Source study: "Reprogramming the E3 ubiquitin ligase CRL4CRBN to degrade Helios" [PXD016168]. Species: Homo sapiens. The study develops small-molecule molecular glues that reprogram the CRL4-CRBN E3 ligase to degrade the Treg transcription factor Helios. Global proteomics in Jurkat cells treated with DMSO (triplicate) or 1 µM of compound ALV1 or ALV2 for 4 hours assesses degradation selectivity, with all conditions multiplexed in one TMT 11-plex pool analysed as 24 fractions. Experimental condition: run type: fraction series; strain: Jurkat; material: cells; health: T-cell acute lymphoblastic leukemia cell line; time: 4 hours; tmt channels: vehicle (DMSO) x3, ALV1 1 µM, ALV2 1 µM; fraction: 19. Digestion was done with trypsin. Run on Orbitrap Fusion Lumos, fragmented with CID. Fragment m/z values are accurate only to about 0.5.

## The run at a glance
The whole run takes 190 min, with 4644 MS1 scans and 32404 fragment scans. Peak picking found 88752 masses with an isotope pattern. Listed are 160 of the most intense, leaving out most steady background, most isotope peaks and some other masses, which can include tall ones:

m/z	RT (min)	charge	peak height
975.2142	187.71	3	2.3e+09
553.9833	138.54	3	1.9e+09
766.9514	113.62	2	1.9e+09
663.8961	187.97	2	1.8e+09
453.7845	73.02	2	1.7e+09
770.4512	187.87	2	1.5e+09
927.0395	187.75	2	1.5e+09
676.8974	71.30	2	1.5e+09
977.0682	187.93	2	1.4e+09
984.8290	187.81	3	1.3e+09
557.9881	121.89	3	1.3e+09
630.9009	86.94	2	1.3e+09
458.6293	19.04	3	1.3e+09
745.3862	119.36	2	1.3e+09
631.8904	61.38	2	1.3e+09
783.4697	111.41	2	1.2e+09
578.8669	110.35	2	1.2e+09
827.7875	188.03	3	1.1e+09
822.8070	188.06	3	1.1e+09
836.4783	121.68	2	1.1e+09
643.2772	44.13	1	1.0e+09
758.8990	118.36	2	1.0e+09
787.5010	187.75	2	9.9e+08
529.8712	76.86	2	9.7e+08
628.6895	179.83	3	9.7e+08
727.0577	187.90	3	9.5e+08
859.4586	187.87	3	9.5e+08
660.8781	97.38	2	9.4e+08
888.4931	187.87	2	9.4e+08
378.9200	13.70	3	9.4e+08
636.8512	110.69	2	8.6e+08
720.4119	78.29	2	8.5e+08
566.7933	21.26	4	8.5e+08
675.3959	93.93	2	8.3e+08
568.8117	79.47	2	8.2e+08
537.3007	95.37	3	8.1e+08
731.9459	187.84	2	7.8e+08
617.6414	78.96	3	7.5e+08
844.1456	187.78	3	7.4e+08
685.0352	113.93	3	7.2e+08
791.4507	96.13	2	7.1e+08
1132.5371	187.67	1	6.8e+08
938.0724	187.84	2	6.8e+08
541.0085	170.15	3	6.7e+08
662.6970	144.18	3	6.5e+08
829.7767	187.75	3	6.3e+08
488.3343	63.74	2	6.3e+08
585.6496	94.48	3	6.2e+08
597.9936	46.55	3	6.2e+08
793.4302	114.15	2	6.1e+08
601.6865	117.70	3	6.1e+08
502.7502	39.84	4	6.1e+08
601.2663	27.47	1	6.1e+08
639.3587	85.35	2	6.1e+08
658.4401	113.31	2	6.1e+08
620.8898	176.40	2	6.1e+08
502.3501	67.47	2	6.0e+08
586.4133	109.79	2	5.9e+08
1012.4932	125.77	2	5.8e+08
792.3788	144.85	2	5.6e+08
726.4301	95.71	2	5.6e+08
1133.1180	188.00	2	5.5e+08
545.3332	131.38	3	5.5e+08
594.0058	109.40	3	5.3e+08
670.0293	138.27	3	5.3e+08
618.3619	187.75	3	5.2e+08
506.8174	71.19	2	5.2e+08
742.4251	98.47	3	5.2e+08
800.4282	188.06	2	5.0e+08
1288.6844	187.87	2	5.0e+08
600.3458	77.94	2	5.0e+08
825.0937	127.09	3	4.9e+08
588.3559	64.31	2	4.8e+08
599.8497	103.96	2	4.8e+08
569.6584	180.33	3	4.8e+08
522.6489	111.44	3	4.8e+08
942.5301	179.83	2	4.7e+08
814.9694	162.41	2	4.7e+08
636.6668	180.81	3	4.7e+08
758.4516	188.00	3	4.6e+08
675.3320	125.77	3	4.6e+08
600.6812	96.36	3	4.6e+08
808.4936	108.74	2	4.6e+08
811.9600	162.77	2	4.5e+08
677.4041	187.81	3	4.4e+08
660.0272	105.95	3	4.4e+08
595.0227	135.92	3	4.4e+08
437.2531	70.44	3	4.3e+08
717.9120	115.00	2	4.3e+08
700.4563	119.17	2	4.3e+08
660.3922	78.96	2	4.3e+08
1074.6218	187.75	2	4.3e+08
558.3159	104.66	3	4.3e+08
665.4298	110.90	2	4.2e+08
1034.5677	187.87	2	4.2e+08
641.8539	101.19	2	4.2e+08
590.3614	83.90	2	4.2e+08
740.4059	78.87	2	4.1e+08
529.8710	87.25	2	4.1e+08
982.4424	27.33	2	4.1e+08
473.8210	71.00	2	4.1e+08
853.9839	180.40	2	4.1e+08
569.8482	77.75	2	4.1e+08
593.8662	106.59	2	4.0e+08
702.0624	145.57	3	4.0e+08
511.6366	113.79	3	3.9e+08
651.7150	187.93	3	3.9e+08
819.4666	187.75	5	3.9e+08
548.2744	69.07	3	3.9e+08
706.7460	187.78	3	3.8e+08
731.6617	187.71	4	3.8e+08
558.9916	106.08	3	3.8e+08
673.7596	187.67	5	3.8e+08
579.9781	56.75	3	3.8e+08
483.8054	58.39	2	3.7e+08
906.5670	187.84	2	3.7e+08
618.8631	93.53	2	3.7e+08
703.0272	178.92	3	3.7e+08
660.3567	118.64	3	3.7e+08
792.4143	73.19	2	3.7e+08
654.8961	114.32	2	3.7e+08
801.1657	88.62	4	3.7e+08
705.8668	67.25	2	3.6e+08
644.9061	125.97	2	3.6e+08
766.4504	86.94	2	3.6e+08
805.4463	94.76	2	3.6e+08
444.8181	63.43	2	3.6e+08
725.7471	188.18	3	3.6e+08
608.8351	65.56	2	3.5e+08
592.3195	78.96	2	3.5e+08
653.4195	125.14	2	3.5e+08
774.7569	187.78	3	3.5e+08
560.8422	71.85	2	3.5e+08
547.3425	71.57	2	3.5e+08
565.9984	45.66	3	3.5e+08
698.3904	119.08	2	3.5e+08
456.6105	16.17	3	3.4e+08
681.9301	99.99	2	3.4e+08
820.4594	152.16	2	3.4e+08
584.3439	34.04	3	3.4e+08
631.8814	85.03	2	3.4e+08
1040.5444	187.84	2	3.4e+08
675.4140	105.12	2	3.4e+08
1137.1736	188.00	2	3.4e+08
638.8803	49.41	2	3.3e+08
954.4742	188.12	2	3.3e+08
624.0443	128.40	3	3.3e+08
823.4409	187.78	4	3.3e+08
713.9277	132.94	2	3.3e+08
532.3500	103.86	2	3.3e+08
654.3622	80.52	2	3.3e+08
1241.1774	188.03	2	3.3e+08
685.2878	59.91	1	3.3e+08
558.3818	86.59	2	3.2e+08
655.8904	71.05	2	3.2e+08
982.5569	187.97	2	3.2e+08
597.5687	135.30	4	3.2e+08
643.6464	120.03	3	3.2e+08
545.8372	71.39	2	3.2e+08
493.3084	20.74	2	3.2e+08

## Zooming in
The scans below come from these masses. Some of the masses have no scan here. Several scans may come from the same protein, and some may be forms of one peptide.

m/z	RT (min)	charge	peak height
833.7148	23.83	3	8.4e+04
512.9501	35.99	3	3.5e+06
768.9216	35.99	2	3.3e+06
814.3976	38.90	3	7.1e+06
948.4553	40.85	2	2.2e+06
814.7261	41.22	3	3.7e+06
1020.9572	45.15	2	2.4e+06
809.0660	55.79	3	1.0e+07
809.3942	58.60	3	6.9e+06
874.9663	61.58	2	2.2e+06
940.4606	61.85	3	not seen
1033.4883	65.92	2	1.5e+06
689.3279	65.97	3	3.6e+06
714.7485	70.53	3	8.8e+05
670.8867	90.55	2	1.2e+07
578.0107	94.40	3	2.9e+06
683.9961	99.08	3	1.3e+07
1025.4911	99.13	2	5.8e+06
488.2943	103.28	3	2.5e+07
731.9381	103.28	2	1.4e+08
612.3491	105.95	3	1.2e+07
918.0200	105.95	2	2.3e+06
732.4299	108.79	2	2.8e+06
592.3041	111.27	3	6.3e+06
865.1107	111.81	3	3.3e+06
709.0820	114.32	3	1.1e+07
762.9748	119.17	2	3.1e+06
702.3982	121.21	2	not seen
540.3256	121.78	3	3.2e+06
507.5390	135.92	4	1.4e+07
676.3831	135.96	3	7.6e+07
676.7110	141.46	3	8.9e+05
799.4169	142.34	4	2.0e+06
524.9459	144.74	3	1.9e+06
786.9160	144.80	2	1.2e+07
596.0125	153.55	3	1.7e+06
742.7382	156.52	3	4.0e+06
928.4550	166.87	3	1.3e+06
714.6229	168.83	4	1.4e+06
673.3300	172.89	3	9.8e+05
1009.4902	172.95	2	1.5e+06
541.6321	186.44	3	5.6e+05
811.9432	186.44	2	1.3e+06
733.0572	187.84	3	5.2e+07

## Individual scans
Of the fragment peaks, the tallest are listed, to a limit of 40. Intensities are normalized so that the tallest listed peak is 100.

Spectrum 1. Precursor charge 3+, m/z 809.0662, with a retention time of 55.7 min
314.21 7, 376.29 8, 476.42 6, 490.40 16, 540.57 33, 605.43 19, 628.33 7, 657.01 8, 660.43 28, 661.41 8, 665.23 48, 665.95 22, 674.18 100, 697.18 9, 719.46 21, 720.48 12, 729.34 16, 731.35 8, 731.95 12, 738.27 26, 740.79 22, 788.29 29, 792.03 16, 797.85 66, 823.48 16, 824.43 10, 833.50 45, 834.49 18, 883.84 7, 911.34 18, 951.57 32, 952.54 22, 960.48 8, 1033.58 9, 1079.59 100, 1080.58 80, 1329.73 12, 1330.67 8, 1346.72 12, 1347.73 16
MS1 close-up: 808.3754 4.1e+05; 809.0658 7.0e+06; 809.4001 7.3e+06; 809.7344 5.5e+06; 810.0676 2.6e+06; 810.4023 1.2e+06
Peaks accounted for:
376.29 → y1
476.42 → b6²⁺
490.40 → y2
540.57 → b7²⁺
605.43 → y3
660.43 → b4
661.41 → b4+i
674.18 → y10²⁺
697.18 → b10²⁺
719.46 → y4
720.48 → y4+i
731.35 → b11-H2O²⁺
738.27 → y11²⁺
740.79 → b11²⁺
823.48 → b5
824.43 → b5+i
833.50 → y5
834.49 → y5+i
883.84 → y13²⁺
911.34 → b14²⁺
951.57 → b6
952.54 → b6+i
1033.58 → y7
1079.59 → b7
1080.58 → b7+i
1329.73 → y10-NH3
1330.67 → y10-NH3+i
1346.72 → y10
Suggested sequence: (+229.16)-MNGQYQQPTDSLNNDNK(+229.16) (99%)
Protein: Ubiquitin carboxyl-terminal hydrolase 22 (USP22, Q9UPT9)

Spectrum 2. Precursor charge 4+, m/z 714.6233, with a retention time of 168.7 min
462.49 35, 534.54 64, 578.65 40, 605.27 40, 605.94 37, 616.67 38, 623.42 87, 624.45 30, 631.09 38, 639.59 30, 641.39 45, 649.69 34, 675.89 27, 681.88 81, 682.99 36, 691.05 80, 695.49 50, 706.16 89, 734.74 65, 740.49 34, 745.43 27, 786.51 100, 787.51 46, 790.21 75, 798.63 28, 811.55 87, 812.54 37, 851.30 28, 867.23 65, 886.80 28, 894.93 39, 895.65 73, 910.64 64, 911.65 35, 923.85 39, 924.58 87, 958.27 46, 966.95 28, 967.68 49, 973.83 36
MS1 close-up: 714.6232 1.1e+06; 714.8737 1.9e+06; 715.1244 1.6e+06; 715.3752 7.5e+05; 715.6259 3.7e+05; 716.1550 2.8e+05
Peaks accounted for:
623.42 → y5
624.45 → y5+i
631.09 → b9²⁺
706.16 → y12²⁺ or y19³⁺
734.74 → y13²⁺
740.49 → b4
745.43 → b18³⁺
786.51 → y6
787.51 → y6+i
798.63 → y14²⁺
811.55 → b5
812.54 → b5+i
867.23 → y15²⁺
910.64 → b6
911.65 → b6+i
966.95 → b16²⁺
973.83 → y17²⁺
Suggested sequence: (+229.16)-YSLFAVVNHQGTLESGHYTSFIR (99%)
Protein: Ubiquitin carboxyl-terminal hydrolase 22 (USP22, Q9UPT9) (or a close relative)

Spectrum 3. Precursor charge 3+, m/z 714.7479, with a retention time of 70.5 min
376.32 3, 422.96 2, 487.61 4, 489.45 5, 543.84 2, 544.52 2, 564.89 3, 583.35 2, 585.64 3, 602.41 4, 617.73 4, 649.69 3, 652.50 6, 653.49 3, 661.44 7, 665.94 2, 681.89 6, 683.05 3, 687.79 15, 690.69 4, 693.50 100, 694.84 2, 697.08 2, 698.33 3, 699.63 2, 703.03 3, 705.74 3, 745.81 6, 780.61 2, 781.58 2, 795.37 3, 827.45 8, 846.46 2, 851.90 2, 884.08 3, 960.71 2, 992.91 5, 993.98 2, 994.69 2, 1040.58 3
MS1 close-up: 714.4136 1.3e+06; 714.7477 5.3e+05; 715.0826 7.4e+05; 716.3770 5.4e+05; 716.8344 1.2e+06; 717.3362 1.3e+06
Peaks accounted for:
376.32 → y1
422.96 → b3²⁺
489.45 → y2
543.84 → b5²⁺
649.69 → y8²⁺
652.50 → y3
653.49 → y3+i
687.79 → a2
Suggested sequence: (+229.16)-K(+229.16)QEELM(+15.99)QQYLK(+229.16) via the M+1 peak (75%) / (+229.16)-K(+229.16)QEELM(+15.99)Q(+0.98)QYLK(+229.16) (15%) / (+229.16)-K(+229.16)Q(+0.98)EELM(+15.99)QQYLK(+229.16) (10%)
Deamidation and a 13C precursor both add about 1 Da.
Protein: Corepressor interacting with RBPJ 1 (CIR1, Q86X95)

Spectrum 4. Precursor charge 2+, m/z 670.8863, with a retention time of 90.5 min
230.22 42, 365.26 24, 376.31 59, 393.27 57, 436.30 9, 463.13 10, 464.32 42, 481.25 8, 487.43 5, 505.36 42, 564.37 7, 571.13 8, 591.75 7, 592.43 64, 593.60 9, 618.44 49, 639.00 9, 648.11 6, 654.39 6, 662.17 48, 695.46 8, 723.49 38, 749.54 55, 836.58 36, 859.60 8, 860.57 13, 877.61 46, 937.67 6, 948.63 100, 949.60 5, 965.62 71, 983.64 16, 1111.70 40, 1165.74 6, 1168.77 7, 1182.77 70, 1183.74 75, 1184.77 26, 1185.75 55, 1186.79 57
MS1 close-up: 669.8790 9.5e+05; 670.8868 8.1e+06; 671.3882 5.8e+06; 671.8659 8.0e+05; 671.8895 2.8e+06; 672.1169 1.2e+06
Peaks accounted for:
365.26 → a1
376.31 → y1
393.27 → b1
436.30 → a2
464.32 → b2
487.43 → y2-H2O
505.36 → y2
564.37 → a3
592.43 → b3
593.60 → b3+i
618.44 → y3
662.17 → parent-H2O²⁺
695.46 → a4
723.49 → b4
749.54 → y4
836.58 → b5
859.60 → y5-H2O
860.57 → y5-NH3
877.61 → y5
937.67 → a6
948.63 → y6
949.60 → y6+i
965.62 → b6
Suggested sequence: (+229.16)-YAQMLEK(+229.16) (99%)
Protein: tRNA-dihydrouridine(16/17) synthase [NAD(P)(+)]-like (DUS1L, Q6P1R4)

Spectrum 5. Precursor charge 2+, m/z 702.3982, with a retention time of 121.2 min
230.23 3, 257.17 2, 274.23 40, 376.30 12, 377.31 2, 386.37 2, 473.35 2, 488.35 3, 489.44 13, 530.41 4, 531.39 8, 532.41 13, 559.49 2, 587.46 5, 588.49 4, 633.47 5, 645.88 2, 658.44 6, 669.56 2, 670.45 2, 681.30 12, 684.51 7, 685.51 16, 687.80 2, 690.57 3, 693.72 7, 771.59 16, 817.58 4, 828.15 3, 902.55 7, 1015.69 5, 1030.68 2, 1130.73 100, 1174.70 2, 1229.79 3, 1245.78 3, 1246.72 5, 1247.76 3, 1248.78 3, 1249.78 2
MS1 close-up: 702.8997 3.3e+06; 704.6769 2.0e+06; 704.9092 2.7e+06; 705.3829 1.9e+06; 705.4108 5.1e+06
Peaks accounted for:
274.23 → y2
488.35 → b3
587.46 → b4
633.47 → y5
658.44 → b5
693.72 → parent-H2O²⁺
771.59 → b6
817.58 → y7
902.55 → b7
1015.69 → b8
1030.68 → y9
1130.73 → b9
1229.79 → b10
Suggested sequence: (+229.16)-GSNVALMLDVR (99%)
Protein: Tyrosine-protein phosphatase non-receptor type 7 (PTPN7, P35236)

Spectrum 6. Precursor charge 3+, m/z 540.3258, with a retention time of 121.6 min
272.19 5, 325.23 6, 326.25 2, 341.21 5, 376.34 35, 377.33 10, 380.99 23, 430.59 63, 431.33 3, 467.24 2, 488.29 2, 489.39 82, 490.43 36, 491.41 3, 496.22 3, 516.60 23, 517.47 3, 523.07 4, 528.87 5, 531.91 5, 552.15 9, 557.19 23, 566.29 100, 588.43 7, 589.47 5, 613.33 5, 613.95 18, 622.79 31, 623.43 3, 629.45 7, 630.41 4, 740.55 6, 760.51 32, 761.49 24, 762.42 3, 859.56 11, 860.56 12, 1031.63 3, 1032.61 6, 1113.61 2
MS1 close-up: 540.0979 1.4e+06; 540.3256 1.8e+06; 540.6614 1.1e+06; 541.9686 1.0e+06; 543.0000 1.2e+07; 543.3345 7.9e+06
Peaks accounted for:
376.34 → y1
377.33 → y1+i
489.39 → y2
490.43 → y2+i
516.60 → b8²⁺
552.15 → y8²⁺
557.19 → b9-H2O²⁺
566.29 → b9²⁺
588.43 → y3
622.79 → b10²⁺
860.56 → b6
1031.63 → b8
1113.61 → b9-NH3
Suggested sequence: (+229.16)-Q(+0.98)SALMVNGVLK(+229.16) (15%) / (+229.16)-QSALMVN(+0.98)GVLK(+229.16) (15%) / another sequence or form (70%)
These differ only in where the modification sits.
Protein: SWI/SNF-related matrix-associated actin-dependent regulator of chromatin subfamily A member 4 (SMARCA4, P51532), if the peptide is right

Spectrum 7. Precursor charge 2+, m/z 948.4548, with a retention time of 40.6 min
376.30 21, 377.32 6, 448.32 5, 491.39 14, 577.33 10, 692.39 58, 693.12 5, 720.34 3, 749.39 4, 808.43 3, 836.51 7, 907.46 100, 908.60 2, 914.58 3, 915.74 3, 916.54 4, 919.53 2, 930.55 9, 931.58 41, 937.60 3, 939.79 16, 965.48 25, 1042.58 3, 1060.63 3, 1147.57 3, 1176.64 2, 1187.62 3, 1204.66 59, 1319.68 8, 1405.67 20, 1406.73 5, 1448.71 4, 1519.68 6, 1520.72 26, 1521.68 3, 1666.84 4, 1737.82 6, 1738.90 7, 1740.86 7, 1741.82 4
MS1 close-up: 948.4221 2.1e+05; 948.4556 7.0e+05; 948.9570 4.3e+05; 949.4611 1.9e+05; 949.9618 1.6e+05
Peaks accounted for:
376.30 → y1
377.32 → b1
448.32 → b2
491.39 → y2
577.33 → b3
692.39 → b4
720.34 → y4
749.39 → b5
808.43 → a6
836.51 → b6
914.58 → y6-NH3
931.58 → y6
937.60 → a7
939.79 → parent-H2O²⁺
965.48 → b7
1042.58 → y7-H2O
1060.63 → y7
1147.57 → y8
1176.64 → b9
1187.62 → y9-NH3
1204.66 → y9
1319.68 → y10
1405.67 → b11
1406.73 → b11+i
1448.71 → y11
1519.68 → y12
1520.72 → b12
1521.68 → b12+i
Suggested sequence: (+229.16)-FAEDGSEPNNDDK(+229.16) (99%)
Protein: Protein bicaudal D homolog 1 (BICD1, Q96G01)

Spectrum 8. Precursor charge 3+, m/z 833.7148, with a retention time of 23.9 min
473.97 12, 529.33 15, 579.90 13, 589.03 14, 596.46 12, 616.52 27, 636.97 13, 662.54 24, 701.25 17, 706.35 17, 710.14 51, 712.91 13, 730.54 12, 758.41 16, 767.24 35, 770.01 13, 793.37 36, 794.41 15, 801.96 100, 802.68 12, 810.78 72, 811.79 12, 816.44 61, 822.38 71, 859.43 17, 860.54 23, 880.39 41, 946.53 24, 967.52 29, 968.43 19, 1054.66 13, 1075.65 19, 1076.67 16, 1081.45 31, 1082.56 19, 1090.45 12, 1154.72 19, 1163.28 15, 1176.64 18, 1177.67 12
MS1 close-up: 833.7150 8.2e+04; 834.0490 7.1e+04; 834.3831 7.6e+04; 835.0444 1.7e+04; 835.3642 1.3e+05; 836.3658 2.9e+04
Peaks accounted for:
596.46 → y11-H2O²⁺
616.52 → b4
636.97 → b10-H2O²⁺
662.54 → y12²⁺
706.35 → y6
710.14 → b11²⁺
712.91 → y13²⁺
730.54 → b5
767.24 → b12²⁺
793.37 → y7
794.41 → y7+i
810.78 → b13²⁺
859.43 → b6
880.39 → y8
946.53 → b7
967.52 → y9
968.43 → y9+i
1075.65 → b8
1076.67 → b8+i
1081.45 → y10
1082.56 → y10+i
1163.28 → b20²⁺
1176.64 → b9
1177.67 → b9+i
Suggested sequence: (+229.16)-SSLVNESETNQNSSSDSEAER (99%)
Protein: Transcription factor 7-like 2 (TCF7L2, Q9NQB0)

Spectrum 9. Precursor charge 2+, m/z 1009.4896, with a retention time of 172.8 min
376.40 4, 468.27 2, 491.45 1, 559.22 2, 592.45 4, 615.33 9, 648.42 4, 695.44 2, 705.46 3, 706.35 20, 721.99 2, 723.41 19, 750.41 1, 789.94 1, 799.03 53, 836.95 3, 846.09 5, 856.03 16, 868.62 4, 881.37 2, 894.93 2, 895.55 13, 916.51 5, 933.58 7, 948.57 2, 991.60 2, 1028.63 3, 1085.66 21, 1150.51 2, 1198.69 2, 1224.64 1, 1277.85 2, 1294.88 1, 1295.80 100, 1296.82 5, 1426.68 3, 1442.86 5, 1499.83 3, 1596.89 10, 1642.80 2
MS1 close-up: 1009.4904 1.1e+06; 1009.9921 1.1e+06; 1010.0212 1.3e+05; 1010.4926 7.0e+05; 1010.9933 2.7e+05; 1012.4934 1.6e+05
Peaks accounted for:
376.40 → y1
592.45 → y3
648.42 → y9²⁺
706.35 → b6-NH3
723.41 → b6
799.03 → y12²⁺
856.03 → y13²⁺
868.62 → y5
916.51 → b8-NH3
933.58 → b8
1028.63 → y6
1085.66 → y7
1295.80 → y9
1296.82 → y9+i
1426.68 → b12
1442.86 → y10
1499.83 → y11
1596.89 → y12
1642.80 → b14
Suggested sequence: FC(+57.02)NPGFPIGC(+57.02)YITDK(+229.16) (99%)
Protein: Transmembrane 9 superfamily member 2 (TM9SF2, Q99805)

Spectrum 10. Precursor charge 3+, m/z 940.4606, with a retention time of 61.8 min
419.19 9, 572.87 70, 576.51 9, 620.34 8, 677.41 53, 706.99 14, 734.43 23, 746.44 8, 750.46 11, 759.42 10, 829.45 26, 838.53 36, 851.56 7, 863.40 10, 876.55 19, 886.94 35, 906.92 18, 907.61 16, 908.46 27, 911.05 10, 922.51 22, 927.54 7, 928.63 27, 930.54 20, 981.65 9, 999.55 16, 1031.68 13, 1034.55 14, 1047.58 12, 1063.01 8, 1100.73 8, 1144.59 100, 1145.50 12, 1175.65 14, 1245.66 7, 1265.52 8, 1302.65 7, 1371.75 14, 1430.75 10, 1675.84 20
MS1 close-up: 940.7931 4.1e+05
Peaks accounted for:
419.19 → y3
572.87 → y12²⁺
576.51 → b4
620.34 → y6
677.41 → y7 or b5
706.99 → b14-H2O²⁺
734.43 → y8
746.44 → a6
750.46 → b15-H2O²⁺
759.42 → b15²⁺
829.45 → b17-H2O²⁺
838.53 → b17²⁺
851.56 → y19²⁺
863.40 → y9
886.94 → b18²⁺
930.54 → b8
1031.68 → b9
1034.55 → b21-H2O²⁺
1047.58 → y11
1063.01 → b22-H2O²⁺ or y24-H2O²⁺
1100.73 → b23²⁺
1144.59 → y12
1145.50 → y12+i
1175.65 → b11
1245.66 → y13
1265.52 → b27-H2O²⁺
1302.65 → y14
1430.75 → b14
1675.84 → b17
Suggested sequence: (+229.16)-SSTATPGVTSGPSASGTPPSEGGGGSFPR (99%)
Protein: Ral guanine nucleotide dissociation stimulator-like 2 (RGL2, O15211)

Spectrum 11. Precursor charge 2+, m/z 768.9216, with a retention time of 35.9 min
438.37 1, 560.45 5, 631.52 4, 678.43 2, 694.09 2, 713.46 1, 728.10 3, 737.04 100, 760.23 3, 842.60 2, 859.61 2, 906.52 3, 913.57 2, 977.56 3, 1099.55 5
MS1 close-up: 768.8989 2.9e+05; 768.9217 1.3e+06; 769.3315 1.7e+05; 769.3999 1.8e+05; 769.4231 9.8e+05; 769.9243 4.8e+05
Peaks accounted for:
560.45 → y3
631.52 → y4
678.43 → b4
760.23 → parent-H2O²⁺
842.60 → y6-NH3
859.61 → y6
906.52 → b6
977.56 → b7
Suggested sequence: (+229.16)-TAM(+15.99)EVEAPSK(+229.16) (90%)
Protein: Uncharacterized protein C11orf98 (C11orf98, E9PRG8)

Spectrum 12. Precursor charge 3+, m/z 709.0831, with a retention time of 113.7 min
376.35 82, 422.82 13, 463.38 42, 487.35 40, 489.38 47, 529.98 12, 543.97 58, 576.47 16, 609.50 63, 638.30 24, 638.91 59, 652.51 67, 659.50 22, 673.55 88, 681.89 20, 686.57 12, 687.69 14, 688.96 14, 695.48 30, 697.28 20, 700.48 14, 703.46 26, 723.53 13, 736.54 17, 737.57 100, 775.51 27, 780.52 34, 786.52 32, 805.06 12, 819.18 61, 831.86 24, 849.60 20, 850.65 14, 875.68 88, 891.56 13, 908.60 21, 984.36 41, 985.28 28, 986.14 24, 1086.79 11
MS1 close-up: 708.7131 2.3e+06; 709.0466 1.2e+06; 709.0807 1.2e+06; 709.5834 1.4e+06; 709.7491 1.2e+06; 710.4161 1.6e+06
Peaks accounted for:
376.35 → y1
422.82 → b3²⁺
487.35 → b4²⁺
489.38 → y2
543.97 → b5²⁺
609.50 → b6²⁺
652.51 → y3
673.55 → b7²⁺
703.46 → parent-H2O³⁺
737.57 → b8²⁺
780.52 → y4
819.18 → b9²⁺
875.68 → b10²⁺
891.56 → y5-NH3
908.60 → y5
1086.79 → b5
Suggested sequence: (+229.16)-K(+229.16)QEELMQQYLK(+229.16) (99%)
Protein: Corepressor interacting with RBPJ 1 (CIR1, Q86X95)

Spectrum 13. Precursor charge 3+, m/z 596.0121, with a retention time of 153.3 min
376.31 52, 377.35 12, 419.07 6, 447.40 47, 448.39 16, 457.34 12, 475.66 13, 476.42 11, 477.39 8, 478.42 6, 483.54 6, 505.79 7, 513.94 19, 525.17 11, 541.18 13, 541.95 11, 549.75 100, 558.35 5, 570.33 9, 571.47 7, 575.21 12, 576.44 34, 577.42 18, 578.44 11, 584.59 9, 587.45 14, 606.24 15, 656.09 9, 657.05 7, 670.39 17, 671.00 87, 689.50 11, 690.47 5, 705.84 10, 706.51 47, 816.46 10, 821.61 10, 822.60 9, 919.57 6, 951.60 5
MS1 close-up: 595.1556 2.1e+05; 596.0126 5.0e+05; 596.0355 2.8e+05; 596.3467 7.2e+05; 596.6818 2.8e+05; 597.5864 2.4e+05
Peaks accounted for:
376.31 → y1
377.35 → y1+i
419.07 → y5²⁺
447.40 → y2
448.39 → y2+i
483.54 → y6²⁺
549.75 → b7²⁺
558.35 → y3-H2O
576.44 → y3
587.45 → y8-H2O²⁺
606.24 → b8²⁺
670.39 → b9²⁺
689.50 → y4
705.84 → b10²⁺
821.61 → b5
Suggested sequence: (+229.16)-HLDLIEM(+15.99)LEAK(+229.16) (99%)
Protein: Structural maintenance of chromosomes protein 5 (SMC5, Q8IY18)

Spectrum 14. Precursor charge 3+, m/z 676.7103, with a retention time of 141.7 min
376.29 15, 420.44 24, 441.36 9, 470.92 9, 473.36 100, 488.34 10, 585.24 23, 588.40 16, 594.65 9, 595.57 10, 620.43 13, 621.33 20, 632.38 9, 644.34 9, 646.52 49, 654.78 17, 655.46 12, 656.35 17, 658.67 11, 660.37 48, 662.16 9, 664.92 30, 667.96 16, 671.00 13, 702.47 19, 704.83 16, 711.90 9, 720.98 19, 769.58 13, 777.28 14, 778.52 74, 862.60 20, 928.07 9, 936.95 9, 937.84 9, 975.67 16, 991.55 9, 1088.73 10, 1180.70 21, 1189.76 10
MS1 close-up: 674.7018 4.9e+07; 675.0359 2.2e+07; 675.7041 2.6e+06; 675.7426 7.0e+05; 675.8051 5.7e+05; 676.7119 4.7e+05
Peaks accounted for:
376.29 → y1
420.44 → y5²⁺
470.92 → y6²⁺
473.36 → y2
488.34 → b6²⁺ or b2-NH3
588.40 → y3
595.57 → b8²⁺
620.43 → b3
671.00 → parent-H2O³⁺
702.47 → y4
704.83 → y10²⁺
711.90 → b10-H2O²⁺
720.98 → b10²⁺
769.58 → b11-H2O²⁺
778.52 → b11²⁺
862.60 → b5
975.67 → b6
1088.73 → b7
1189.76 → b8
Suggested sequence: (+229.16)-QFDIQ(+0.98)LLTHNDPK(+229.16) (60%) / (+229.16)-Q(+0.98)FDIQLLTHNDPK(+229.16) (35%)
These differ only in where the modification sits.
Protein: Glutamate--cysteine ligase regulatory subunit (GCLM, P48507)

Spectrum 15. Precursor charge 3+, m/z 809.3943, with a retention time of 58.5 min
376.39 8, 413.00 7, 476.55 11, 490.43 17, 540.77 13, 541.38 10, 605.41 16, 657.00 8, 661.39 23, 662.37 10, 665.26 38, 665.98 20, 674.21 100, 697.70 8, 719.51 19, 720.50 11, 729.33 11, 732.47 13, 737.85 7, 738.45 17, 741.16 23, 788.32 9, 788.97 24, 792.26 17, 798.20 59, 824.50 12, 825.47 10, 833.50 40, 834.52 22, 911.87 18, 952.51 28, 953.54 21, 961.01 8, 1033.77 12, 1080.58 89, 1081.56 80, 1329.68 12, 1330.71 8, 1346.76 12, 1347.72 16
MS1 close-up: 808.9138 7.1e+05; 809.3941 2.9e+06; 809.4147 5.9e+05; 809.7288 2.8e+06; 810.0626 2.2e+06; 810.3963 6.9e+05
Relative to scan 1, the neutral mass is about 0.98 Da heavier. Shared peaks include scan 1's y1, y2, y3, y4, y5, y10, y10²⁺ and y11²⁺.
Peaks accounted for:
376.39 → y1
413.00 → b5²⁺
490.43 → y2
605.41 → y3
661.39 → b4
662.37 → b4+i
674.21 → y10²⁺
697.70 → b10²⁺
719.51 → y4
720.50 → y4+i
737.85 → y11²⁺
741.16 → b11²⁺
824.50 → b5
833.50 → y5
834.52 → y5+i
911.87 → b14²⁺
952.51 → b6
953.54 → b6+i
1033.77 → y16²⁺ or y7
1080.58 → b7
1329.68 → y10-NH3
1330.71 → y10-NH3+i
1346.76 → y10
Suggested sequence: (+229.16)-MN(+0.98)GQYQQPTDSLNNDNK(+229.16) (85%) / (+229.16)-MNGQ(+0.98)YQQPTDSLNNDNK(+229.16) (5%)
These differ only in where the modification sits.
Protein: Ubiquitin carboxyl-terminal hydrolase 22 (USP22, Q9UPT9)

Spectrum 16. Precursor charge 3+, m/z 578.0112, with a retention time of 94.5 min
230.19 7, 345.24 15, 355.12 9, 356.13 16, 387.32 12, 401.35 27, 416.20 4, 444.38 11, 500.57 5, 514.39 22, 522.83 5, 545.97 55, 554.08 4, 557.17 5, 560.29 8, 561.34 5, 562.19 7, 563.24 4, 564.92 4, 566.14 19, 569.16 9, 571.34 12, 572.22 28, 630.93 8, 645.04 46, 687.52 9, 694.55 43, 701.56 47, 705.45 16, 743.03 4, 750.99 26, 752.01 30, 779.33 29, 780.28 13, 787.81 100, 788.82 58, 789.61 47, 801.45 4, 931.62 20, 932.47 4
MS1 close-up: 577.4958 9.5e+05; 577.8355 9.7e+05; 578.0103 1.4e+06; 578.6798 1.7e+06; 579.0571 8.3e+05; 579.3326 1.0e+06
Peaks accounted for:
345.24 → b1
401.35 → b3²⁺
444.38 → y4 or b2
514.39 → b5²⁺
571.34 → b6²⁺
572.22 → parent-H2O³⁺
645.04 → y9²⁺ or b7²⁺
694.55 → y10²⁺
701.56 → b8²⁺
705.45 → y6
750.99 → b9²⁺
779.33 → b10²⁺
801.45 → b3
931.62 → y8
932.47 → y8+i
Suggested sequence: (+229.16)-DVK(+229.16)PENFLVGR (99%)
Protein: Casein kinase I isoform gamma-2 (CSNK1G2, P78368)

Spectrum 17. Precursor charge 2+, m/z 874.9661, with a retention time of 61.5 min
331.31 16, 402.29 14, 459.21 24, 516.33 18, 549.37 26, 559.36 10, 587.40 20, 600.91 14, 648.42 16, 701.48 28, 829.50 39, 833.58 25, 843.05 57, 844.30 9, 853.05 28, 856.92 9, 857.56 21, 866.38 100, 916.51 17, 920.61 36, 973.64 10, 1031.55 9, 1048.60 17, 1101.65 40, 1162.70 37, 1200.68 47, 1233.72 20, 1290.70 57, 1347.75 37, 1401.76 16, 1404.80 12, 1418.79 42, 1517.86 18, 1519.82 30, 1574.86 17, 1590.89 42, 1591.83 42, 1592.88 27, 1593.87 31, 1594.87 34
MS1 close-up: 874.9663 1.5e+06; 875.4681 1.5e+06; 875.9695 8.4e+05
Peaks accounted for:
331.31 → b1
402.29 → y4
459.21 → b2
516.33 → b3
549.37 → y5
559.36 → a4
587.40 → b4
648.42 → y6
701.48 → b5
829.50 → b6
833.58 → y8
866.38 → parent-H2O²⁺
916.51 → b7
920.61 → y9
973.64 → b8
1031.55 → y10-NH3
1048.60 → y10
1101.65 → b9
1162.70 → y11
1200.68 → b10
1233.72 → y12
1290.70 → y13
1347.75 → b11
1401.76 → y14-NH3
1404.80 → b12
1418.79 → y14
1517.86 → b13
1574.86 → b14
Suggested sequence: (+229.16)-TQGANQSGQVFGLGR (99%)
Protein: Calponin-2 (CNN2, Q99439)

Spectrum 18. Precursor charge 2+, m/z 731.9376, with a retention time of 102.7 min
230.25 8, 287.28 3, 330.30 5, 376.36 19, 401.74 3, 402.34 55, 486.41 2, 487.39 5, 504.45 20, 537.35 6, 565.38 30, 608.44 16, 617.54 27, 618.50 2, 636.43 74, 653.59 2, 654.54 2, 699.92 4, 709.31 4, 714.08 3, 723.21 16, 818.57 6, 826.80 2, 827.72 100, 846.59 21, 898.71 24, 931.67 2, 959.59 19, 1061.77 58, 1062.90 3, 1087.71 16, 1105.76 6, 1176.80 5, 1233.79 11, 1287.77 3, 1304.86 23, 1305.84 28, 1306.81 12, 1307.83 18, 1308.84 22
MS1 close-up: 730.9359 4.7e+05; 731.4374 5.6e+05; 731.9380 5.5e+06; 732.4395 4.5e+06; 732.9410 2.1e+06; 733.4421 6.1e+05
Peaks accounted for:
287.28 → b1
376.36 → y1
402.34 → b2
486.41 → y2-H2O
487.39 → y2-NH3
504.45 → y2
537.35 → a3
565.38 → b3
608.44 → a4
617.54 → y3
636.43 → b4
723.21 → parent-H2O²⁺
818.57 → a6
827.72 → y5
846.59 → b6
898.71 → y6
931.67 → a7
959.59 → b7
1061.77 → y7
1062.90 → y7+i
1087.71 → b8
1176.80 → y8
Suggested sequence: (+229.16)-GDYAPILQK(+229.16) (99%)
Protein: Dipeptidyl peptidase 3 (DPP3, Q9NY33)

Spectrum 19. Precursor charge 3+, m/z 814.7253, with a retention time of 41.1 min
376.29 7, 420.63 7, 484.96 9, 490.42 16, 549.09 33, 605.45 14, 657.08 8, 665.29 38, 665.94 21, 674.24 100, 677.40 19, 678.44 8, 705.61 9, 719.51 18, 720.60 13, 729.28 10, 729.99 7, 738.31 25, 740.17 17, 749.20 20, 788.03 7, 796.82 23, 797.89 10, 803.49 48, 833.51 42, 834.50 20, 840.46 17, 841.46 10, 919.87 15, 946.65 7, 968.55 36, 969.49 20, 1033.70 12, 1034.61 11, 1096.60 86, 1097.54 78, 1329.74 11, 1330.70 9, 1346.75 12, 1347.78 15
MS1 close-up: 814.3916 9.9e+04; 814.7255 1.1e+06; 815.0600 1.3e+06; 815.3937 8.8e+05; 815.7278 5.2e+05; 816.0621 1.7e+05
Relative to scan 15, the neutral mass is about 15.99 Da heavier. Recurring here: scan 15's y1, y2, y3, y4, y5, y10, y10²⁺ and y11²⁺. Shifted by that mass, divided by the ion's charge: scan 15's b4 to 677.40, b5 to 840.46, b6 to 968.55, b7 to 1096.60, b10²⁺ to 705.61.
Peaks accounted for:
376.29 → y1
484.96 → b6²⁺
490.42 → y2
549.09 → b7²⁺
605.45 → y3
674.24 → y10²⁺
677.40 → b4
678.44 → b4+i
705.61 → b10²⁺
719.51 → y4
738.31 → y11²⁺
740.17 → b11-H2O²⁺
749.20 → b11²⁺
833.51 → y5
834.50 → y5+i
840.46 → b5
841.46 → b5+i
919.87 → b14²⁺
946.65 → y6
968.55 → b6
969.49 → b6+i
1033.70 → y7 or y16²⁺
1096.60 → b7
1329.74 → y10-NH3
1330.70 → y10-NH3+i
1346.75 → y10
Suggested sequence: (+229.16)-M(+15.99)N(+0.98)GQYQQPTDSLNNDNK(+229.16) (85%) / (+229.16)-M(+15.99)NGQ(+0.98)YQQPTDSLNNDNK(+229.16) (10%)
These differ only in where the modification sits.
Protein: Ubiquitin carboxyl-terminal hydrolase 22 (USP22, Q9UPT9)

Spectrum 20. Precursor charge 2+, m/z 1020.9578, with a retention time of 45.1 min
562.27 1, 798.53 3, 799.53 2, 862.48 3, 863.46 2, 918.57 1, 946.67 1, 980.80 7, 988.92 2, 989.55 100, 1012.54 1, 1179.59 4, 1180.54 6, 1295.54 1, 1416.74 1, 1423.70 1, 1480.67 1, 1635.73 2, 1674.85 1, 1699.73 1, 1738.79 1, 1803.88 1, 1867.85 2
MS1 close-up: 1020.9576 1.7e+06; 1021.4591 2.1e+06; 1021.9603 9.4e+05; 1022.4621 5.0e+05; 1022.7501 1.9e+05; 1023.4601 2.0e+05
Peaks accounted for:
562.27 → y4
862.48 → b5
863.46 → b5+i
1179.59 → y9
Suggested sequence: (+229.16)-LM(+15.99)EQDTC(+57.02)NLEEEER (60%) / another sequence or form (40%)
Protein: Structural maintenance of chromosomes protein 5 (SMC5, Q8IY18), if the peptide is right

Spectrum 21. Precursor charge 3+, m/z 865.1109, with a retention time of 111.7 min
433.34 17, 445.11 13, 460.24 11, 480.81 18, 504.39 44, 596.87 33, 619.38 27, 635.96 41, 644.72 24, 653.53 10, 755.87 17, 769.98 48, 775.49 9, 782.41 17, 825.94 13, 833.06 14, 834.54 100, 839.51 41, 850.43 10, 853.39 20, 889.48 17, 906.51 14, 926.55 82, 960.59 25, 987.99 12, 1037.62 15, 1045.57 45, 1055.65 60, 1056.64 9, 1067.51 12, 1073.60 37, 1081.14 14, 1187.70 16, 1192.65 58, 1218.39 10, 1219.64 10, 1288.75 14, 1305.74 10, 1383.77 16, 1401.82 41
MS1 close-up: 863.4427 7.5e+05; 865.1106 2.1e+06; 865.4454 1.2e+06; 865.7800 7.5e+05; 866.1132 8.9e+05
Peaks accounted for:
433.34 → y2
460.24 → b2
480.81 → b7²⁺
504.39 → y3
596.87 → y9²⁺
619.38 → y4
635.96 → b10-H2O²⁺
653.53 → y10²⁺
769.98 → b12²⁺
775.49 → b5
782.41 → y5
834.54 → b13²⁺
839.51 → y6
853.39 → y14²⁺
889.48 → b6
906.51 → b15²⁺
926.55 → y7
960.59 → b7
987.99 → b16²⁺
1045.57 → b17²⁺
1055.65 → y8
1067.51 → y18²⁺
1073.60 → b8
1081.14 → b18²⁺
1187.70 → b9
1192.65 → y9
1288.75 → b10
1305.74 → y10
1383.77 → b11-H2O
1401.82 → b11
Suggested sequence: (+229.16)-DDTTLNALNTLHESGYDAGK(+229.16) (99%)
Protein: Arginine-glutamic acid dipeptide repeats protein (RERE, Q9P2R6)

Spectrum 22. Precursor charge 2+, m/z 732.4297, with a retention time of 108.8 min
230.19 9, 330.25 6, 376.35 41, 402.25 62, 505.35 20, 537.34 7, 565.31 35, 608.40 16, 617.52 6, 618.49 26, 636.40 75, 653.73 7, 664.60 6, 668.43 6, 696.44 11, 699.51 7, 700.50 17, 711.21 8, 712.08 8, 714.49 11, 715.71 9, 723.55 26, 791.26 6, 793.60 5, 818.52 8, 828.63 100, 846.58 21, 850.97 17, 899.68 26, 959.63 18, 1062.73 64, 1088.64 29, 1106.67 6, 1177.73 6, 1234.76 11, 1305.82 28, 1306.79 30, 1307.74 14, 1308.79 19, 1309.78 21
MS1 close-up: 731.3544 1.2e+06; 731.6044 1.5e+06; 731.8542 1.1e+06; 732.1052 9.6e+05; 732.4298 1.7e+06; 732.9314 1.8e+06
Against scan 18, this peptide measures about 0.98 Da heavier. Recurring here: that scan's b2, b3, b4, b6, b7 and y1.
Peaks accounted for:
376.35 → y1
402.25 → b2
505.35 → y2
537.34 → a3
565.31 → b3
608.40 → a4
618.49 → y3
636.40 → b4
714.49 → y4-NH3
723.55 → parent-H2O²⁺
818.52 → a6
828.63 → y5
846.58 → b6
899.68 → y6
959.63 → b7
1062.73 → y7
1088.64 → b8
1177.73 → y8
Suggested sequence: (+229.16)-GDYAPILQ(+0.98)K(+229.16) (99%)
Protein: Dipeptidyl peptidase 3 (DPP3, Q9NY33)

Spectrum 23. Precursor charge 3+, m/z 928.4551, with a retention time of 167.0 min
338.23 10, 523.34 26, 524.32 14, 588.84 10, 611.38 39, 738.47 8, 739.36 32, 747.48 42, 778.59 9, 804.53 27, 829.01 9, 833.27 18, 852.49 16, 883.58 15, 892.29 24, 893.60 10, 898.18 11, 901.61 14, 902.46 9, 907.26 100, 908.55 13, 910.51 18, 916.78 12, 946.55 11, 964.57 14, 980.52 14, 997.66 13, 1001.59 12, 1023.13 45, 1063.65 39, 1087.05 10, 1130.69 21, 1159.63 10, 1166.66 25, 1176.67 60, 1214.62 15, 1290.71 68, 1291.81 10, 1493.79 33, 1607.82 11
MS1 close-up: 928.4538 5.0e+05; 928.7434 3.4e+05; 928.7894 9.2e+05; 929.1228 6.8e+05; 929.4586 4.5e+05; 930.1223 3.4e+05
Peaks accounted for:
338.23 → y2
524.32 → y3
588.84 → b8²⁺
611.38 → y4
738.47 → y12-H2O²⁺
739.36 → y5
747.48 → y12²⁺
804.53 → y13²⁺
829.01 → b13-H2O²⁺
852.49 → y6
893.60 → b14-H2O²⁺
901.61 → y15-H2O²⁺
910.51 → y15²⁺
946.55 → b6-H2O
964.57 → b6
980.52 → y7
1023.13 → b16²⁺
1063.65 → b7
1087.05 → b17²⁺
1130.69 → b18²⁺
1159.63 → b8-NH3
1166.66 → y9
1176.67 → b8
1214.62 → b19-H2O²⁺
1290.71 → b9
1291.81 → b9+i
1493.79 → y12
1607.82 → y13
Suggested sequence: (+229.16)-NFDQETVINPETGEQIQSWYR (99%)
Protein: Dipeptidyl peptidase 3 (DPP3, Q9NY33)

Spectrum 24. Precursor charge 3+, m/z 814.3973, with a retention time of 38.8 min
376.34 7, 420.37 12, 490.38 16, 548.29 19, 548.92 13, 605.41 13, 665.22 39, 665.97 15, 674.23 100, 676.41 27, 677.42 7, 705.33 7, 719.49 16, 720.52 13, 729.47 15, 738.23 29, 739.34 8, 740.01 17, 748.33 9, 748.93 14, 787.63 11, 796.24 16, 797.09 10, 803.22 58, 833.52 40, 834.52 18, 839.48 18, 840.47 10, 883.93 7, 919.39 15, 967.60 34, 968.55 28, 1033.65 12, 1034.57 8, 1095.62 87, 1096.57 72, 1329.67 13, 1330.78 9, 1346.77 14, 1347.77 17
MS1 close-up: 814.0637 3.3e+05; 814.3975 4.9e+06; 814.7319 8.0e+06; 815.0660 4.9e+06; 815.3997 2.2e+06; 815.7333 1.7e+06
Against scan 19, this peptide measures about 0.98 Da lighter. Shared peaks include that scan's y1, y2, y3, y4, y5, y10, y10²⁺ and y11²⁺.
Peaks accounted for:
376.34 → y1
420.37 → b5²⁺
490.38 → y2
548.29 → b3
605.41 → y3
674.23 → y10²⁺
676.41 → b4
677.42 → b4+i
719.49 → y4
738.23 → y11²⁺
748.33 → b11²⁺
796.24 → b12-H2O²⁺
833.52 → y5
834.52 → y5+i
839.48 → b5
840.47 → b5+i
883.93 → y13²⁺
919.39 → b14²⁺
967.60 → b6 or b15-H2O²⁺
1033.65 → y7
1034.57 → y7+i
1095.62 → b7
1096.57 → b7+i
1346.77 → y10
Suggested sequence: (+229.16)-M(+15.99)NGQYQQPTDSLNNDNK(+229.16) (99%)
Protein: Ubiquitin carboxyl-terminal hydrolase 22 (USP22, Q9UPT9)

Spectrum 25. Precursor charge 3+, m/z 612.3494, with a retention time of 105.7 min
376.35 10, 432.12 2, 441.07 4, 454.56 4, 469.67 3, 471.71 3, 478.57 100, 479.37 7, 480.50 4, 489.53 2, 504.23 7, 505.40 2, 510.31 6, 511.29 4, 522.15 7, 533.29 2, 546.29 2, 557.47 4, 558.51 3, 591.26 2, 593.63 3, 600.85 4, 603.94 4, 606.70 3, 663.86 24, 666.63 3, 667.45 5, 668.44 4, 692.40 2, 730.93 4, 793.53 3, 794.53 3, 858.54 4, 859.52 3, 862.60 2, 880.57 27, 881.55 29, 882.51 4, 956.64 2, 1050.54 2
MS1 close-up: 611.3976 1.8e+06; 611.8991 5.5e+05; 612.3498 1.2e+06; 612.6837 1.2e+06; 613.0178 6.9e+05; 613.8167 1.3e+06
Peaks accounted for:
376.35 → y1
478.57 → y6²⁺
793.53 → b5
858.54 → y5
862.60 → b6-H2O
880.57 → b6
Suggested sequence: (+229.16)-YSISLSPPEQQK(+229.16) (99%)
Protein: Arf-GAP with coiled-coil, ANK repeat and PH domain-containing protein 2 (ACAP2, Q15057)

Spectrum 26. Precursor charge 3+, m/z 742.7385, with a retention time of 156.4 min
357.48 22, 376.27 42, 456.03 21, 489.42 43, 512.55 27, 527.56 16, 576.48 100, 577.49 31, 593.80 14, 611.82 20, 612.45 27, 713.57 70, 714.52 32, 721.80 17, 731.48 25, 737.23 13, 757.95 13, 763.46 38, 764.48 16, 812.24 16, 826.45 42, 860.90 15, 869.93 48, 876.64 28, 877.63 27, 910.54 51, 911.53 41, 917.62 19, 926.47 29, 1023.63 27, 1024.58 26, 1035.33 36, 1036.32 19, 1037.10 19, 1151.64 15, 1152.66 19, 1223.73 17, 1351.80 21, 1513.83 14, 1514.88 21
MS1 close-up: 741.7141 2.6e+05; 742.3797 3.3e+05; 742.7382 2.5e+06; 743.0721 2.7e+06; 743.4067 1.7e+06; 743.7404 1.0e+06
Peaks accounted for:
357.48 → y4²⁺
376.27 → y1
456.03 → b5²⁺
489.42 → y2
512.55 → b6²⁺
576.48 → y3
577.49 → y3+i
611.82 → b8²⁺
713.57 → y4
714.52 → y4+i
763.46 → b4
764.48 → b4+i
876.64 → y5
910.54 → b5
1023.63 → b6
1151.64 → b7
1513.83 → b10
Suggested sequence: (+229.16)-EEFQFLQAQYHSLK(+229.16) (99%)
Protein: Transducin-like enhancer protein 1 (TLE1, Q04724) (or a close relative)

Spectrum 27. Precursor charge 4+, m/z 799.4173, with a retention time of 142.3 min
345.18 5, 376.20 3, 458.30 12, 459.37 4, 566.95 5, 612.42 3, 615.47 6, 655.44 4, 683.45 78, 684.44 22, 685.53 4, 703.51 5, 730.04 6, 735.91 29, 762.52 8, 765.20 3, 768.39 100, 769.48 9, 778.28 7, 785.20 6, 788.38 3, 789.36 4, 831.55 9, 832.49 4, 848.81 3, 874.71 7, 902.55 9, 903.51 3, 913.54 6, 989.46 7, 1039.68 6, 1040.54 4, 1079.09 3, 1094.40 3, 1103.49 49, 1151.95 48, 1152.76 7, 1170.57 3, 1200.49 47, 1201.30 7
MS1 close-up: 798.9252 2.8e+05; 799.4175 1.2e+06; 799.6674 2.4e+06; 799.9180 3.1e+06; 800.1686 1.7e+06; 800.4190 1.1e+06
Peaks accounted for:
345.18 → b1
458.30 → b2
459.37 → b2+i
612.42 → b4
655.44 → a5
683.45 → b5
684.44 → b5+i
703.51 → y6
735.91 → y20³⁺
762.52 → y21-NH3³⁺ or y21-H2O³⁺
768.39 → y21³⁺
831.55 → y7
832.49 → y7+i
874.71 → y15²⁺
902.55 → y8
903.51 → y8+i
1039.68 → y9
1040.54 → y9+i
1103.49 → y20²⁺
1151.95 → y21²⁺
1170.57 → y10
1200.49 → y22²⁺
Suggested sequence: (+229.16)-DLPGAIPPPMSAAHQLQAMHAQSAELQR (99%)
Protein: Arginine-glutamic acid dipeptide repeats protein (RERE, Q9P2R6)

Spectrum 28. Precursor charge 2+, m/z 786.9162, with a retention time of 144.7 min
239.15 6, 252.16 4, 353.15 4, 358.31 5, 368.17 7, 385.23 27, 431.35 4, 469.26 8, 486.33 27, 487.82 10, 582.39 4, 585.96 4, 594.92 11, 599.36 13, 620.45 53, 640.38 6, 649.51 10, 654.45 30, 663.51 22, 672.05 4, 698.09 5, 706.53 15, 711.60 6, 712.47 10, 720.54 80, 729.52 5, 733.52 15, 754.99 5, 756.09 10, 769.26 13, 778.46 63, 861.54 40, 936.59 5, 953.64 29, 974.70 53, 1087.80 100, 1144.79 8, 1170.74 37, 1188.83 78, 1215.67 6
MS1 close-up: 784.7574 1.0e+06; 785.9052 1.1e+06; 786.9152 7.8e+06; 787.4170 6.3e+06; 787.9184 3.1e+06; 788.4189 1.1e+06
Peaks accounted for:
358.31 → b1
368.17 → y3-NH3
385.23 → y3
469.26 → y4-NH3
486.33 → y4
582.39 → y5-NH3
599.36 → y5
620.45 → b3
654.45 → b9-H2O²⁺
663.51 → b9²⁺
712.47 → y6
720.54 → b10²⁺
733.52 → b4
861.54 → b5
936.59 → y8-NH3
953.64 → y8
974.70 → b6
1087.80 → b7
1170.74 → b8-H2O
1188.83 → b8
1215.67 → y10
Suggested sequence: (+229.16)-QFDIQLLTHND (99%)
Protein: Glutamate--cysteine ligase regulatory subunit (GCLM, P48507)

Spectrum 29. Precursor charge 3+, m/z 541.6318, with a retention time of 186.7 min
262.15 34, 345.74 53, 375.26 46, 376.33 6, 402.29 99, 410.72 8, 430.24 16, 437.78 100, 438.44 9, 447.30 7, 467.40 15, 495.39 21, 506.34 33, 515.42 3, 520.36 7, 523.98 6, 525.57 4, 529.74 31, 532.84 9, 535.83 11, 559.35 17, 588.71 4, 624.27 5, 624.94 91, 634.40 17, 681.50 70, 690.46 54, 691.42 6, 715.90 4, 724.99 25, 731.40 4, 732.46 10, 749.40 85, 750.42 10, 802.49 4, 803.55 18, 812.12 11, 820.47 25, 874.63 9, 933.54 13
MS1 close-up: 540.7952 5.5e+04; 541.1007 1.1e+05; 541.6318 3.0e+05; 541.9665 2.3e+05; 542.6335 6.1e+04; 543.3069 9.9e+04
Peaks accounted for:
262.15 → y2
345.74 → b4²⁺
375.26 → y3
376.33 → y3+i
410.72 → y7²⁺
430.24 → b2
437.78 → b6²⁺
467.40 → y8²⁺
495.39 → b7²⁺
506.34 → y4
515.42 → a3
535.83 → parent-H2O³⁺
559.35 → b8²⁺
624.94 → b9²⁺
634.40 → y5
681.50 → b10²⁺
690.46 → b4
691.42 → b4+i
715.90 → b11-H2O²⁺
724.99 → b11²⁺
731.40 → y6-H2O
749.40 → y6
750.42 → y6+i
802.49 → y7-H2O
803.55 → b5
820.47 → y7
874.63 → b6
933.54 → y8
Suggested sequence: (+229.16)-TVLM(+15.99)LADQMISR (99%)
Protein: Casein kinase I isoform alpha-like (CSNK1A1L, Q8N752) (or a close relative)

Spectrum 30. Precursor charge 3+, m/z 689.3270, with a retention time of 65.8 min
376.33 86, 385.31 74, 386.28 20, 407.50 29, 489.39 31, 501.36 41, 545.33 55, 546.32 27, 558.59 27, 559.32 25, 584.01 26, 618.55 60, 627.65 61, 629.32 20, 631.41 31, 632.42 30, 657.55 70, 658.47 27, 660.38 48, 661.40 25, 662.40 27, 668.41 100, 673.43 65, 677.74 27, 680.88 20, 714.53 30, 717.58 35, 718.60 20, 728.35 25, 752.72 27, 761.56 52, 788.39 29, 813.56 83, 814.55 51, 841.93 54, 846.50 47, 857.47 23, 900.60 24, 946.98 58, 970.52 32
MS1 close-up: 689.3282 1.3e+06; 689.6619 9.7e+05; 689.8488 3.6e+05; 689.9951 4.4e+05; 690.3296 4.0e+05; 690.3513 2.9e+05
Peaks accounted for:
385.31 → y3
386.28 → y3+i
407.50 → b7²⁺
501.36 → b3
545.33 → y4
584.01 → y9²⁺
627.65 → y10²⁺
657.55 → b5
658.47 → b5+i
660.38 → y5
661.40 → y5+i
714.53 → b6
761.56 → b13²⁺
788.39 → y6
813.56 → b7
814.55 → b7+i
900.60 → b8
Suggested sequence: (+229.16)-DGVGVGVSC(+57.02)M(+15.99)AQDC(+57.02)PLR (99%)
Protein: E3 ubiquitin-protein ligase ARIH2 (ARIH2, O95376)

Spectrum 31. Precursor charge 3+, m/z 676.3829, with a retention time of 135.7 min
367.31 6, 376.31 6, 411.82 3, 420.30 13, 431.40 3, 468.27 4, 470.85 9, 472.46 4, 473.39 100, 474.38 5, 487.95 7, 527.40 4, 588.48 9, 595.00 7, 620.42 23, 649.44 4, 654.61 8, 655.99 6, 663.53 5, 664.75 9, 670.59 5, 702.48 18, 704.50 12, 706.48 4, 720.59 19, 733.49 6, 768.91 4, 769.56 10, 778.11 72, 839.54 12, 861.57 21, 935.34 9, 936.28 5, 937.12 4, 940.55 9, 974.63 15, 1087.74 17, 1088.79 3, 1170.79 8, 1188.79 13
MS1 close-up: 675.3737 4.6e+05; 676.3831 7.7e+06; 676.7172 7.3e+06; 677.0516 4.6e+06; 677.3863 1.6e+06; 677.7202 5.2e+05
Relative to scan 28, the neutral mass is about 454.31 Da heavier. The peaks in common include scan 28's b3, b4, b5, b6, b7, b8, b9²⁺ and b10²⁺. Shifted by that mass: that scan's y3 to 839.54 (y5 here), y4 to 940.55 (y6 here).
Peaks accounted for:
376.31 → y1
420.30 → y5²⁺
470.85 → y6²⁺
473.39 → y2
474.38 → y2+i
487.95 → b6²⁺
527.40 → y7²⁺
588.48 → y3
595.00 → b8²⁺
620.42 → b3
654.61 → b9-H2O²⁺
663.53 → b9²⁺
670.59 → parent-H2O³⁺
702.48 → y4
704.50 → y10²⁺
720.59 → b10²⁺
733.49 → b4
778.11 → b11²⁺
839.54 → y5
861.57 → b5
940.55 → y6
974.63 → b6
1087.74 → b7
1088.79 → b7+i
1170.79 → b8-H2O
1188.79 → b8
Suggested sequence: (+229.16)-QFDIQLLTHNDPK(+229.16) (99%)
Protein: Glutamate--cysteine ligase regulatory subunit (GCLM, P48507)

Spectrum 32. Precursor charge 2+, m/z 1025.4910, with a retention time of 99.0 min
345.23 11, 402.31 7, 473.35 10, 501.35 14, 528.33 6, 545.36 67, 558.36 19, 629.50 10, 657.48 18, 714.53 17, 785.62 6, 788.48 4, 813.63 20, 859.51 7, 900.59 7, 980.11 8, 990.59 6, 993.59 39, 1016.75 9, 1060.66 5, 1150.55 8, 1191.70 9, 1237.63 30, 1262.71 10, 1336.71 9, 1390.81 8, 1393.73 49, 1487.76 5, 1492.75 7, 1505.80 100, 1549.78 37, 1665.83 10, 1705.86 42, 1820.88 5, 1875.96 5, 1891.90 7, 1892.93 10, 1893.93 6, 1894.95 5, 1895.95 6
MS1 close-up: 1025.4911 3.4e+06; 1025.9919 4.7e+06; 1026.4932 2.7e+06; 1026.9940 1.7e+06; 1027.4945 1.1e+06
Relative to scan 30, the neutral mass is about 15.99 Da lighter. Shared peaks include that scan's b3, b5, b6, b7, b8, y4 and y6.
Peaks accounted for:
345.23 → b1
402.31 → b2
473.35 → a3
501.35 → b3
528.33 → y4-NH3
545.36 → y4
558.36 → b4
629.50 → a5
657.48 → b5
714.53 → b6
785.62 → a7
788.48 → y6
813.63 → b7
859.51 → y7
900.59 → b8
990.59 → y8
1016.75 → parent-H2O²⁺
1060.66 → b9
1150.55 → y9
1191.70 → b10
1237.63 → y10
1262.71 → b11
1336.71 → y11
1390.81 → b12
1393.73 → y12
1487.76 → b13-H2O
1492.75 → y13
1505.80 → b13
1549.78 → y14
1665.83 → b14
1705.86 → y16
1875.96 → b16
Suggested sequence: (+229.16)-DGVGVGVSC(+57.02)MAQDC(+57.02)PLR (99%)
Protein: E3 ubiquitin-protein ligase ARIH2 (ARIH2, O95376)

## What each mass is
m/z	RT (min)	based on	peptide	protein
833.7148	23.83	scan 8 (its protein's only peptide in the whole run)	(+229.16)-SSLVNESETNQNSSSDSEAER	TCF7L2 (rests on one peptide)
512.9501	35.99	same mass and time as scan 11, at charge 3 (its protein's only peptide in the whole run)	(+229.16)-TAM(+15.99)EVEAPSK(+229.16)	C11orf98 (rests on one peptide)
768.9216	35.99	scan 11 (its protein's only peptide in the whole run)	(+229.16)-TAM(+15.99)EVEAPSK(+229.16)	C11orf98 (rests on one peptide)
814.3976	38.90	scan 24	(+229.16)-M(+15.99)NGQYQQPTDSLNNDNK(+229.16)	USP22
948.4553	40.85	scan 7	(+229.16)-FAEDGSEPNNDDK(+229.16)	BICD1
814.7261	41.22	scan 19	(+229.16)-M(+15.99)N(+0.98)GQYQQPTDSLNNDNK(+229.16) (site uncertain)	USP22
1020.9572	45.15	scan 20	(+229.16)-LM(+15.99)EQDTC(+57.02)NLEEEER (uncertain)	SMC5, if the peptide is right
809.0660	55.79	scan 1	(+229.16)-MNGQYQQPTDSLNNDNK(+229.16)	USP22
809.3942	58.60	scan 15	(+229.16)-MN(+0.98)GQYQQPTDSLNNDNK(+229.16) (site uncertain)	USP22
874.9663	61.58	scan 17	(+229.16)-TQGANQSGQVFGLGR	CNN2
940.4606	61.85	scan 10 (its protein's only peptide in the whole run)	(+229.16)-SSTATPGVTSGPSASGTPPSEGGGGSFPR	RGL2 (rests on one peptide)
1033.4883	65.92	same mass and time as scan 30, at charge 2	(+229.16)-DGVGVGVSC(+57.02)M(+15.99)AQDC(+57.02)PLR	ARIH2
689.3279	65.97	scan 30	(+229.16)-DGVGVGVSC(+57.02)M(+15.99)AQDC(+57.02)PLR	ARIH2
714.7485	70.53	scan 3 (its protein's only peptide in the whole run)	(+229.16)-K(+229.16)QEELM(+15.99)QQYLK(+229.16) via the M+1 peak (uncertain)	CIR1 (rests on one peptide)
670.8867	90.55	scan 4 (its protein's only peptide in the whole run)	(+229.16)-YAQMLEK(+229.16)	DUS1L (rests on one peptide)
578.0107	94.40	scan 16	(+229.16)-DVK(+229.16)PENFLVGR	CSNK1G2
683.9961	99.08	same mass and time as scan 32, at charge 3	(+229.16)-DGVGVGVSC(+57.02)MAQDC(+57.02)PLR	ARIH2
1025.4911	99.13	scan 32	(+229.16)-DGVGVGVSC(+57.02)MAQDC(+57.02)PLR	ARIH2
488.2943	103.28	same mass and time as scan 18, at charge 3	(+229.16)-GDYAPILQK(+229.16)	DPP3
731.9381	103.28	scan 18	(+229.16)-GDYAPILQK(+229.16)	DPP3
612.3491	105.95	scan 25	(+229.16)-YSISLSPPEQQK(+229.16)	ACAP2
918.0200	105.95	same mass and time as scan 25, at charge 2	(+229.16)-YSISLSPPEQQK(+229.16)	ACAP2
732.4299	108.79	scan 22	(+229.16)-GDYAPILQ(+0.98)K(+229.16)	DPP3
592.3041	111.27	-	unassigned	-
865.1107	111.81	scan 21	(+229.16)-DDTTLNALNTLHESGYDAGK(+229.16)	RERE
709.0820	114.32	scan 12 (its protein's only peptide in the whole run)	(+229.16)-K(+229.16)QEELMQQYLK(+229.16)	CIR1 (rests on one peptide)
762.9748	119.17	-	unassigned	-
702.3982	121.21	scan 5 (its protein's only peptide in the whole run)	(+229.16)-GSNVALMLDVR	PTPN7 (rests on one peptide)
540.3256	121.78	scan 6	(+229.16)-Q(+0.98)SALMVNGVLK(+229.16) (only a guess)	SMARCA4, if the peptide is right
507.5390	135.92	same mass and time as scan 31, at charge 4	(+229.16)-QFDIQLLTHNDPK(+229.16)	GCLM
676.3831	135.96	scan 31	(+229.16)-QFDIQLLTHNDPK(+229.16)	GCLM
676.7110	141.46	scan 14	(+229.16)-QFDIQ(+0.98)LLTHNDPK(+229.16) (site uncertain)	GCLM
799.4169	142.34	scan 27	(+229.16)-DLPGAIPPPMSAAHQLQAMHAQSAELQR	RERE
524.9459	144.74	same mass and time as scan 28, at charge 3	(+229.16)-QFDIQLLTHND	GCLM
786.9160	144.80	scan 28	(+229.16)-QFDIQLLTHND	GCLM
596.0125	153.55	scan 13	(+229.16)-HLDLIEM(+15.99)LEAK(+229.16)	SMC5
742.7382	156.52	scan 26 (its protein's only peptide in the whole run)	(+229.16)-EEFQFLQAQYHSLK(+229.16)	TLE1 (or a close relative) (rests on one peptide)
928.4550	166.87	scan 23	(+229.16)-NFDQETVINPETGEQIQSWYR	DPP3
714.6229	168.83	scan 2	(+229.16)-YSLFAVVNHQGTLESGHYTSFIR	USP22 (or a close relative)
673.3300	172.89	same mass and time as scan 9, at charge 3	FC(+57.02)NPGFPIGC(+57.02)YITDK(+229.16)	TM9SF2
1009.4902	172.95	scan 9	FC(+57.02)NPGFPIGC(+57.02)YITDK(+229.16)	TM9SF2
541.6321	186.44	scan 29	(+229.16)-TVLM(+15.99)LADQMISR	CSNK1A1L (or a close relative)
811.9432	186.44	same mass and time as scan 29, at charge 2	(+229.16)-TVLM(+15.99)LADQMISR	CSNK1A1L (or a close relative)
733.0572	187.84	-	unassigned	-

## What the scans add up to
- Scans 1, 2, 15, 19 and 24: 2 peptides of Ubiquitin carboxyl-terminal hydrolase 22 (USP22, Q9UPT9). These scans cover residues 446-485 of its 525 residues. 1 of the peptides could also come from a close relative.
- Scans 14, 28 and 31: 2 peptides of Glutamate--cysteine ligase regulatory subunit (GCLM, P48507). These scans cover residues 206-218 of its 274 residues.
- Scans 18, 22 and 23: 2 peptides of Dipeptidyl peptidase 3 (DPP3, Q9NY33). These scans cover residues 249-257 and 470-490 of its 737 residues.
- Scans 21 and 27: 2 peptides of Arginine-glutamic acid dipeptide repeats protein (RERE, Q9P2R6). These scans cover residues 359-378 and 1502-1529 of its 1566 residues.